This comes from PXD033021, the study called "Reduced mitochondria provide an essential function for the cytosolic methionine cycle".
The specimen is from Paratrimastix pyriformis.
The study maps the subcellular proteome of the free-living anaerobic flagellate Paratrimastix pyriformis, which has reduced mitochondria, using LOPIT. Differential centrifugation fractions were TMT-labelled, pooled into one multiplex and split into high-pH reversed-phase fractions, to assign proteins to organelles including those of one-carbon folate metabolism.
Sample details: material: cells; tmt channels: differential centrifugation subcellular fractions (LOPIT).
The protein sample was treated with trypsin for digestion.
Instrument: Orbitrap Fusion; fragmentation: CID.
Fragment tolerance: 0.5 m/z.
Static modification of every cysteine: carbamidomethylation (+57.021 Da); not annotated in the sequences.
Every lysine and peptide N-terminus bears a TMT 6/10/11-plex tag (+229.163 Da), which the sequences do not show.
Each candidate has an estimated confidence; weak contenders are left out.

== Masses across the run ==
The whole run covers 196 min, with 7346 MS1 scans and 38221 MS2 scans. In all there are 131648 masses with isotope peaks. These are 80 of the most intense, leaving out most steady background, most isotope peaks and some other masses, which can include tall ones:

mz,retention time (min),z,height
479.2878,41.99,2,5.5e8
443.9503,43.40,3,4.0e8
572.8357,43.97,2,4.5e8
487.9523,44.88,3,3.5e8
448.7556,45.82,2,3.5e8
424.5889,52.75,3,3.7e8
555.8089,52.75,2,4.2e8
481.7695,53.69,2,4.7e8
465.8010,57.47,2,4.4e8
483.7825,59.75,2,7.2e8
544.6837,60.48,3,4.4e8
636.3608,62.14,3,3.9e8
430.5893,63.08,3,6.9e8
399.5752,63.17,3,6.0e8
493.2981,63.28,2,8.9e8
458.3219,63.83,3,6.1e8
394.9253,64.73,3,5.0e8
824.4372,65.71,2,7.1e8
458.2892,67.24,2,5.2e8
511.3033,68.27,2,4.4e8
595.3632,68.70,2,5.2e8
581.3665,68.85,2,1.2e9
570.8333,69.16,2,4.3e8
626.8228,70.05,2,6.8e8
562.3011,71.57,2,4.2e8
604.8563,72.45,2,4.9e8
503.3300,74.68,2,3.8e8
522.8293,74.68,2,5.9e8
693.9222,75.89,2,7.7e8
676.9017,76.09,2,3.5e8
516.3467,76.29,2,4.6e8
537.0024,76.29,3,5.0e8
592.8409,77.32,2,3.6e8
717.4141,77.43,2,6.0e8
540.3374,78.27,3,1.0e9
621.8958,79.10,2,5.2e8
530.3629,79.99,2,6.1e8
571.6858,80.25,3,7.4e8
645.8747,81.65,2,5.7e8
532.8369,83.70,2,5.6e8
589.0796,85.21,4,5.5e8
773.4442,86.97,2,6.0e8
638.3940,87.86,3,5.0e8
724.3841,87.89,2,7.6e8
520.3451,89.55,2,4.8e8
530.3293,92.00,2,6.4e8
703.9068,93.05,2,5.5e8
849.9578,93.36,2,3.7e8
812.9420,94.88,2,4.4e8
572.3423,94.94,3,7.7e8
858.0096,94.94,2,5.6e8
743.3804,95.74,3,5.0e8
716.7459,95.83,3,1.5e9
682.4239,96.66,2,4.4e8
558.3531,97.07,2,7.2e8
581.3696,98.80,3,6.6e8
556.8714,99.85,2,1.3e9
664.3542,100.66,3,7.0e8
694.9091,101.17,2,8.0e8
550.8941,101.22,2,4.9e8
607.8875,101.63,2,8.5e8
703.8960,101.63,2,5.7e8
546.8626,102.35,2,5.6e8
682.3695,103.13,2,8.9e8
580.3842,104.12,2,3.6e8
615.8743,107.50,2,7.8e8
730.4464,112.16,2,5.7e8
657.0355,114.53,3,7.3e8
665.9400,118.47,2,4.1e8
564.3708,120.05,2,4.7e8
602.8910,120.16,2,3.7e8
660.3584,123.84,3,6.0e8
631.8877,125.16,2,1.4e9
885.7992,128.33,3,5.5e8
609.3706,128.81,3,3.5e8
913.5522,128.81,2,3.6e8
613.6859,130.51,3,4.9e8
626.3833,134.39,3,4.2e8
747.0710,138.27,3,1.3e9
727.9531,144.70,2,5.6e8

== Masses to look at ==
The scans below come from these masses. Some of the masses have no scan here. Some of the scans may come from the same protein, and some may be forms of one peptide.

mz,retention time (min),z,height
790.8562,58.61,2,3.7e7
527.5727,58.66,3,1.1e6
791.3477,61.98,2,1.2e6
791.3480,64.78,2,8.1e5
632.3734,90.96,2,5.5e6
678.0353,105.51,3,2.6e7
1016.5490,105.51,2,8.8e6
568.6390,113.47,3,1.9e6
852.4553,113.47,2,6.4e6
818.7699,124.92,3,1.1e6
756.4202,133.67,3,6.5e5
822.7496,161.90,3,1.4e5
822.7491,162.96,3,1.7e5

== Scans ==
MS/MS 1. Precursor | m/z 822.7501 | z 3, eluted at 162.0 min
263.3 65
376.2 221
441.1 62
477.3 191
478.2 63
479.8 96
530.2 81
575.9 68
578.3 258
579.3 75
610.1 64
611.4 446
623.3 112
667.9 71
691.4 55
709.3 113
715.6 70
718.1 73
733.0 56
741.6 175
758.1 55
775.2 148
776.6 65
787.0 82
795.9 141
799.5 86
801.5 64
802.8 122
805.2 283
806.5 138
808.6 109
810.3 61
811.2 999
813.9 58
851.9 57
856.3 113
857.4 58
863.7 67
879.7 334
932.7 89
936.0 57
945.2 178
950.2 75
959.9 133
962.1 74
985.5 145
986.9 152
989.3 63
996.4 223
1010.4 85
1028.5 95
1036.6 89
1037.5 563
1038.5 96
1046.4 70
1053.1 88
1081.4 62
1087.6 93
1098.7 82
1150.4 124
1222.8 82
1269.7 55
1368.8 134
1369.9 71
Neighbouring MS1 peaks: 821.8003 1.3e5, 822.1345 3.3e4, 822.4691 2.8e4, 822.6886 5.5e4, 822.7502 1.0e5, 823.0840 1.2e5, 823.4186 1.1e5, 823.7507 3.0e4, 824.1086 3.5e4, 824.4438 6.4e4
Matches: {"DGTGTIDFNAFLEM(+15.99)MTTK": "98%"}
Identified fragments:
m/z 376.2: y1
m/z 477.3: y2
m/z 478.2: y2 isotope
m/z 575.9: b9^2
m/z 578.3: y3
m/z 579.3: y3 isotope
m/z 611.4: b10^2
m/z 623.3: y8^2
m/z 691.4: y4-H2O
m/z 709.3: y4
m/z 741.6: b12^2
m/z 856.3: y5
m/z 857.4: y5 isotope
m/z 879.7: b14^2
m/z 936.0: b15-H2O^2
m/z 945.2: b15^2 or y14-H2O^2
m/z 985.5: y6
m/z 1036.6: b8
m/z 1098.7: y7
m/z 1150.4: b9
m/z 1368.8: b11
m/z 1369.9: b11 isotope

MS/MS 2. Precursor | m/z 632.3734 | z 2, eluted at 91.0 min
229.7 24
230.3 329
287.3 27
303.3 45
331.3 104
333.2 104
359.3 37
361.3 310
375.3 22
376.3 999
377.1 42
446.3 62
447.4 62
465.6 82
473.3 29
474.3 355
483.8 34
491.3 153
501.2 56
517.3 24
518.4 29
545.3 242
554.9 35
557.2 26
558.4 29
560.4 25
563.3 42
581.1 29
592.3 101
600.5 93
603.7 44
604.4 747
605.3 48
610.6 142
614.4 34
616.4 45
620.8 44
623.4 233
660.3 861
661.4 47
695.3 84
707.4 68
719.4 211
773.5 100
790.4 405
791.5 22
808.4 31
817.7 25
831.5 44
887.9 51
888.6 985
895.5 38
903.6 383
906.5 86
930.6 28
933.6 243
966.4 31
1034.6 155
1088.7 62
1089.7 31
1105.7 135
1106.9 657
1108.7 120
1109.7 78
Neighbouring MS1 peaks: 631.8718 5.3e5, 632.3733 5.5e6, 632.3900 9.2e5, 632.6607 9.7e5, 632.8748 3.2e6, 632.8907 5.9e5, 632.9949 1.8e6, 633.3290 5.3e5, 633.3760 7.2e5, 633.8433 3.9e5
Matches: {"MIADIDK": "99%"}
Identified fragments:
m/z 333.2: a1
m/z 359.3: y1-NH3
m/z 361.3: b1
m/z 376.3: y1
m/z 377.1: y1 isotope
m/z 446.3: a2
m/z 473.3: y2-H2O
m/z 474.3: b2
m/z 491.3: y2
m/z 517.3: a3
m/z 545.3: b3
m/z 604.4: y3
m/z 605.3: y3 isotope
m/z 623.4: p-H2O^2
m/z 660.3: b4
m/z 661.4: b4 isotope
m/z 719.4: y4
m/z 773.5: b5
m/z 790.4: y5
m/z 791.5: y5 isotope
m/z 888.6: b6
m/z 903.6: y6

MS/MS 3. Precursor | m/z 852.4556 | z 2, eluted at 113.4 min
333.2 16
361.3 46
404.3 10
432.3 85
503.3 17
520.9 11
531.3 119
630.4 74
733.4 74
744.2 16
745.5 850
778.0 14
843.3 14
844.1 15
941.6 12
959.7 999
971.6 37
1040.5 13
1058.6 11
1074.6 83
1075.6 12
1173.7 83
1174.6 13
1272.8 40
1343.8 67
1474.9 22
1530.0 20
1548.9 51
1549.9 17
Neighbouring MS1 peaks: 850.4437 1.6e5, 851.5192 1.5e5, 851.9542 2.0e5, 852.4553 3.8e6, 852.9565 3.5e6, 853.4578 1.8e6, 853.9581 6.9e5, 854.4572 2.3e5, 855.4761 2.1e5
Matches: {"MAVVDPESMQVIR": "99%"}
Identified fragments:
m/z 361.3: b1
m/z 404.3: a2
m/z 432.3: b2
m/z 531.3: b3
m/z 630.4: b4
m/z 733.4: y6
m/z 745.5: b5
m/z 941.6: y8-H2O
m/z 959.7: y8
m/z 971.6: b7
m/z 1058.6: b8
m/z 1074.6: y9
m/z 1075.6: y9 isotope
m/z 1173.7: y10
m/z 1174.6: y10 isotope
m/z 1272.8: y11
m/z 1343.8: y12
m/z 1530.0: b12

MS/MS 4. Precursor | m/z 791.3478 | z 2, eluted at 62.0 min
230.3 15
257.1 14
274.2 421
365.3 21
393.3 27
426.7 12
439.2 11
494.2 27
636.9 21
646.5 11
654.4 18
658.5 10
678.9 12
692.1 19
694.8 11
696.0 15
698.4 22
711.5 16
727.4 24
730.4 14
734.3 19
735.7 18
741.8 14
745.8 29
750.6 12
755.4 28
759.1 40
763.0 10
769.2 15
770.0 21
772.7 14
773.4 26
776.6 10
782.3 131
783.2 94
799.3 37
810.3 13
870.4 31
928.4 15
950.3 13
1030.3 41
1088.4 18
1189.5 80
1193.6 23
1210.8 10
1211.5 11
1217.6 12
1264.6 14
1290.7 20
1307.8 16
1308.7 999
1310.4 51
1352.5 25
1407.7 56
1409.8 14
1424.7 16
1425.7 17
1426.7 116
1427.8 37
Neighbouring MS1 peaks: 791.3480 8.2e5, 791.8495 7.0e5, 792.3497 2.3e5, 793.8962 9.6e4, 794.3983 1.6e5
Matches: {"YTCQ(+0.98)SCYDVR": "99%"}
Identified fragments:
m/z 274.2: y2
m/z 365.3: a1
m/z 393.3: b1
m/z 494.2: b2
m/z 755.4: a4
m/z 799.3: y6
m/z 870.4: b5
m/z 1030.3: b6
m/z 1189.5: y9
m/z 1193.6: b7
m/z 1308.7: b8
m/z 1407.7: b9

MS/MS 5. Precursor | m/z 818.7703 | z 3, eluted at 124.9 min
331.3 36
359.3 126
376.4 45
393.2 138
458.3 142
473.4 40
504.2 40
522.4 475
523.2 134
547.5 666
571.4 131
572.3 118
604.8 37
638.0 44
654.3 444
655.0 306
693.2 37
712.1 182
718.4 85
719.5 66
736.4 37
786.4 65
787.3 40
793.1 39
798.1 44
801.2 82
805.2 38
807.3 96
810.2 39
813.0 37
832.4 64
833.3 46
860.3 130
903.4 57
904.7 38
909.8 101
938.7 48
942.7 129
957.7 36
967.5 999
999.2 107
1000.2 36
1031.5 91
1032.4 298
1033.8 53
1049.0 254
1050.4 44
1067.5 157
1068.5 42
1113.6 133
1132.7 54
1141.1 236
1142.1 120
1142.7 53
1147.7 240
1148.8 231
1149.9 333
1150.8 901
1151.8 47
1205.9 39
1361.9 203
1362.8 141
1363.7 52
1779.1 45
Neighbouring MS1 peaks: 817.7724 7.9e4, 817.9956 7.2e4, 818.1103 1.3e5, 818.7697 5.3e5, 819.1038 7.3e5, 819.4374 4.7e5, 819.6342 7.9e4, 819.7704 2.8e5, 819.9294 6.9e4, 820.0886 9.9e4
Matches: {"EVLFNAEDVDKVDEAFR": "99%"}
Identified fragments:
m/z 331.3: a1
m/z 359.3: b1
m/z 393.2: y3
m/z 458.3: b2
m/z 504.2: y4-H2O
m/z 522.4: y4
m/z 523.2: y4 isotope
m/z 547.5: y7^2
m/z 571.4: b3
m/z 604.8: y8^2
m/z 654.3: y9^2
m/z 712.1: y10^2
m/z 718.4: b4 or y6-H2O
m/z 736.4: y6
m/z 813.0: p-H2O^3
m/z 832.4: b5
m/z 860.3: b11^2
m/z 903.4: b6
m/z 909.8: b12^2
m/z 942.7: y14^2
m/z 967.5: b13^2
m/z 999.2: y15^2
m/z 1031.5: b14^2
m/z 1049.0: y16^2
m/z 1067.5: b15^2
m/z 1147.7: b8

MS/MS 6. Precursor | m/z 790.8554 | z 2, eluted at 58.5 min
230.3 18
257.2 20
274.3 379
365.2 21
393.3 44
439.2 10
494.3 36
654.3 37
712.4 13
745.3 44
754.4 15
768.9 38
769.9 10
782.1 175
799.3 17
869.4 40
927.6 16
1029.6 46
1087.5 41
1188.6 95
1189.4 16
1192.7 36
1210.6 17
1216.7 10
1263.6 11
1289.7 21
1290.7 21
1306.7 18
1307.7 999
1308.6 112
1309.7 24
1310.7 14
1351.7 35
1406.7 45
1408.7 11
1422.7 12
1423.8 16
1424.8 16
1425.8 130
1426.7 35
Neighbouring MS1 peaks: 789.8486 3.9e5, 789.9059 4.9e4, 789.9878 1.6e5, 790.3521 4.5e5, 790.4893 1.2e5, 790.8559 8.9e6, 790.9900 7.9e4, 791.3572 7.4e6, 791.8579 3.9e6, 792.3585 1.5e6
Relative to scan 4, the neutral mass is about 0.98 Da lighter. Shared peaks include that scan's b1, b2 and y2.
Matches: {"YTCQSCYDVR": "99%"}
Identified fragments:
m/z 257.2: y2-NH3
m/z 274.3: y2
m/z 365.2: a1
m/z 393.3: b1
m/z 494.3: b2
m/z 654.3: b3
m/z 782.1: p-H2O^2
m/z 869.4: b5
m/z 1029.6: b6
m/z 1087.5: y8
m/z 1188.6: y9
m/z 1189.4: y9 isotope
m/z 1192.7: b7
m/z 1289.7: b8-H2O
m/z 1307.7: b8
m/z 1308.6: b8 isotope
m/z 1406.7: b9

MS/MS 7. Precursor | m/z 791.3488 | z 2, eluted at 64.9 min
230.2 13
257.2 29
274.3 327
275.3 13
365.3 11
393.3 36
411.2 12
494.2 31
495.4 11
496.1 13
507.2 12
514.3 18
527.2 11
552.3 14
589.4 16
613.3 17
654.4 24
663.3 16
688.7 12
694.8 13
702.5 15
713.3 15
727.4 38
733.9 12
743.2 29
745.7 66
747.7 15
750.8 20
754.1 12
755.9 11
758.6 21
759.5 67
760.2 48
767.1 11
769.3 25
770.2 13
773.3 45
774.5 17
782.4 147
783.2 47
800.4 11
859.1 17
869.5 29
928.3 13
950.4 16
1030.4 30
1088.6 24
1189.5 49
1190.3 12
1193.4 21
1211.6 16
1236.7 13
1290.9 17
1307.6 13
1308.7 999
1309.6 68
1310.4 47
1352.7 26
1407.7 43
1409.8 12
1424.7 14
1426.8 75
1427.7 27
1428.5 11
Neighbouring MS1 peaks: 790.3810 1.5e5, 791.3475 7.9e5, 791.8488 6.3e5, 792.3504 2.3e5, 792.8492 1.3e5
The same precursor as scan 4, but 3 min later. Recurring here: that scan's b1, b2, b6, b7, b8, b9, y2 and y9.
Matches: {"YTCQ(+0.98)SCYDVR": "60%"}
Identified fragments:
m/z 257.2: y2-NH3
m/z 274.3: y2
m/z 393.3: b1
m/z 494.2: b2
m/z 654.4: b3
m/z 1030.4: b6
m/z 1088.6: y8
m/z 1189.5: y9
m/z 1193.4: b7
m/z 1308.7: b8
m/z 1309.6: b8 isotope
m/z 1407.7: b9

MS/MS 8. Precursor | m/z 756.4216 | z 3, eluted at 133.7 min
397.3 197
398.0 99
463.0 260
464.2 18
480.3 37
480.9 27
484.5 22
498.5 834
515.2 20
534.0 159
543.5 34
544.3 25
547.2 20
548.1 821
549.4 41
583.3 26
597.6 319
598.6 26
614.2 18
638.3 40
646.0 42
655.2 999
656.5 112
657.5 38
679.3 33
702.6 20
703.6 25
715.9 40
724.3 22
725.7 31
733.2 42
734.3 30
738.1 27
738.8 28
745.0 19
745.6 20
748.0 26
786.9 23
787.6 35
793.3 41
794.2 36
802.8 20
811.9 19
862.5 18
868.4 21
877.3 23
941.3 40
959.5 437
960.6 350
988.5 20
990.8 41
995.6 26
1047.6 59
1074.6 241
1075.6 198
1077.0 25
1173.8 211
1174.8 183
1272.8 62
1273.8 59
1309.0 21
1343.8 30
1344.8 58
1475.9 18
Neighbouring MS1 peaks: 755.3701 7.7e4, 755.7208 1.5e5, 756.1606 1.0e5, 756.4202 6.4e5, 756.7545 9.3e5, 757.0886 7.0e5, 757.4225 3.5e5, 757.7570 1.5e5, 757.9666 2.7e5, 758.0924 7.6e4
Against scan 3, the neutral mass is about 563.35 Da heavier. Shared peaks include that scan's y8, y9, y10, y11 and y12. Shifted by that mass: scan 3's b2 to 995.6 (b7 here).
Matches: {"LLSLHMAVVDPESMQVIR": "99%"}
Identified fragments:
m/z 397.3: b5^2
m/z 463.0: b6^2
m/z 480.3: y8^2
m/z 498.5: b7^2
m/z 543.5: b3
m/z 548.1: b8^2
m/z 597.6: b9^2
m/z 655.2: b10^2
m/z 656.5: b4
m/z 657.5: b4 isotope
m/z 703.6: b11^2
m/z 738.1: y13^2
m/z 862.5: y7
m/z 959.5: y8
m/z 990.8: b16^2
m/z 995.6: b7
m/z 1074.6: y9
m/z 1075.6: y9 isotope
m/z 1173.8: y10
m/z 1174.8: y10 isotope
m/z 1272.8: y11
m/z 1273.8: y11 isotope
m/z 1343.8: y12

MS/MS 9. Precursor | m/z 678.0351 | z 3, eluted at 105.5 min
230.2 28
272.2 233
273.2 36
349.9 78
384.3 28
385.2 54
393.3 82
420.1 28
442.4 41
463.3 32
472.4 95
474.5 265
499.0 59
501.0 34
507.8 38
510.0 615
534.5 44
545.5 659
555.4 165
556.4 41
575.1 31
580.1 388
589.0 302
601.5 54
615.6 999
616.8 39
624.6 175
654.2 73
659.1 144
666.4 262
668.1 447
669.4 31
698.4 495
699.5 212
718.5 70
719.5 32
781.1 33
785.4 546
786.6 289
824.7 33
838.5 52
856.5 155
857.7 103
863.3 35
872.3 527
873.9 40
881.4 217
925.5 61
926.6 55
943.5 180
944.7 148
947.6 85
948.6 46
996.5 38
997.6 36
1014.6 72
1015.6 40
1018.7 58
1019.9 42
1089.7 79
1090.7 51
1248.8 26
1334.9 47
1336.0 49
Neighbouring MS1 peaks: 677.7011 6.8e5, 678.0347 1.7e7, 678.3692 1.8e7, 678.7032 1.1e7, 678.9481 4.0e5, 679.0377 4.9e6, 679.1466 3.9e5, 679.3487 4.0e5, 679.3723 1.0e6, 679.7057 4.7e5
Matches: {"VIIYNDAASASPESLPR": "99%"}
Identified fragments:
m/z 272.2: y2
m/z 385.2: y3
m/z 393.3: y7^2
m/z 442.4: b2
m/z 463.3: y9-H2O^2
m/z 472.4: y4 or y9^2
m/z 474.5: b6^2
m/z 507.8: y10^2
m/z 510.0: b7^2
m/z 545.5: b8^2
m/z 555.4: b3
m/z 556.4: b3 isotope
m/z 580.1: b9-H2O^2
m/z 589.0: b9^2
m/z 615.6: b10-H2O^2
m/z 624.6: b10^2
m/z 659.1: b11-H2O^2
m/z 668.1: b11^2
m/z 698.4: y6
m/z 699.5: y6 isotope
m/z 718.5: b4
m/z 719.5: b4 isotope
m/z 781.1: b13^2
m/z 785.4: y7
m/z 786.6: y7 isotope
m/z 856.5: y8
m/z 872.3: b15-H2O^2
m/z 881.4: b15^2
m/z 925.5: y9-H2O
m/z 943.5: y9
m/z 947.6: b6
m/z 948.6: b6 isotope
m/z 996.5: y10-H2O
m/z 1014.6: y10
m/z 1015.6: y10 isotope
m/z 1018.7: b7
m/z 1019.9: b7 isotope
m/z 1089.7: b8
m/z 1090.7: b8 isotope

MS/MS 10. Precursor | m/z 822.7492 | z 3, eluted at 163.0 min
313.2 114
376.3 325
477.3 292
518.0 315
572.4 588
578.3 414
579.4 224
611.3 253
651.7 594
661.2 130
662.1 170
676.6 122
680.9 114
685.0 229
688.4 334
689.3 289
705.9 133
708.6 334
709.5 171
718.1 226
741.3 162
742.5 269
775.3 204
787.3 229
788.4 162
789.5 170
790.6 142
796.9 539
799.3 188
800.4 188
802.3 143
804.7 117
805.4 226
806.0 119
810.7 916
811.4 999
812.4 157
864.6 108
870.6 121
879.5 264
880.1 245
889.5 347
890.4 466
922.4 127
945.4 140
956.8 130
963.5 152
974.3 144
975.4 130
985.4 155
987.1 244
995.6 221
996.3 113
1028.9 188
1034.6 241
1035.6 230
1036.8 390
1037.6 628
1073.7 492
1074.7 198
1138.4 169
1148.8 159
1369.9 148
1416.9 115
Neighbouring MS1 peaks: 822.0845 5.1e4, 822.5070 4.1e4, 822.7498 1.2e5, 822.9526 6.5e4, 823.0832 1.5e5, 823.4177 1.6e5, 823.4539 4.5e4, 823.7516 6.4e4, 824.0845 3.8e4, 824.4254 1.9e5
Same precursor as scan 1. Shared peaks include scan 1's b10^2, b12^2, b14^2, y1, y2, y3 and y6.
Matches: {"DGTGTIDFNAFLEM(+15.99)MTTK": "90%"}
Identified fragments:
m/z 376.3: y1
m/z 477.3: y2
m/z 578.3: y3
m/z 611.3: b10^2
m/z 661.2: b5
m/z 685.0: b11^2
m/z 741.3: b12^2
m/z 789.5: y11^2
m/z 796.9: b13-H2O^2
m/z 806.0: b13^2
m/z 870.6: b14-H2O^2
m/z 879.5: b14^2
m/z 889.5: b7
m/z 985.4: y6
m/z 995.6: b16^2

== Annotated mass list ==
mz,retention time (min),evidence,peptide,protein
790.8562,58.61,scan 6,YTCQSCYDVR,ZZ-type domain-containing protein (A0ABQ8UJT9)
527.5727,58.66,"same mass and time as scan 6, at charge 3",YTCQSCYDVR,ZZ-type domain-containing protein (A0ABQ8UJT9)
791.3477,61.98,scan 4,YTCQ(+0.98)SCYDVR,ZZ-type domain-containing protein (A0ABQ8UJT9)
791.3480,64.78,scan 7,YTCQ(+0.98)SCYDVR (uncertain),"ZZ-type domain-containing protein (A0ABQ8UJT9), if the peptide is right"
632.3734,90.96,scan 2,MIADIDK,Cell division control protein 31 (A0ABQ8UY08)
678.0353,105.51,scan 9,VIIYNDAASASPESLPR,ZZ-type domain-containing protein (A0ABQ8UJT9)
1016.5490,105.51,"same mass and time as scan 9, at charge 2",VIIYNDAASASPESLPR,ZZ-type domain-containing protein (A0ABQ8UJT9)
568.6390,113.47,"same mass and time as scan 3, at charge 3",MAVVDPESMQVIR,ZZ-type domain-containing protein (A0ABQ8UJT9)
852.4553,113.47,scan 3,MAVVDPESMQVIR,ZZ-type domain-containing protein (A0ABQ8UJT9)
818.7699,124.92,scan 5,EVLFNAEDVDKVDEAFR,ZZ-type domain-containing protein (A0ABQ8UJT9)
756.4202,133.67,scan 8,LLSLHMAVVDPESMQVIR,ZZ-type domain-containing protein (A0ABQ8UJT9)
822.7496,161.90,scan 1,DGTGTIDFNAFLEM(+15.99)MTTK,Cell division control protein 31 (A0ABQ8UY08)
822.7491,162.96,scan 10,DGTGTIDFNAFLEM(+15.99)MTTK,Cell division control protein 31 (A0ABQ8UY08)

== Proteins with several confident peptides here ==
- Scans 1, 2 and 10: 2 peptides of Cell division control protein 31 (PAPYR_242, A0ABQ8UY08). These scans cover residues 264-288 of its 364 residues.
- Scans 3, 4, 5, 6, 8 and 9: 5 peptides of ZZ-type domain-containing protein (PAPYR_6904, A0ABQ8UJT9). These scans cover residues 343-359, 502-518, 632-649 and 678-687 of its 727 residues. Scan 7 may belong here too.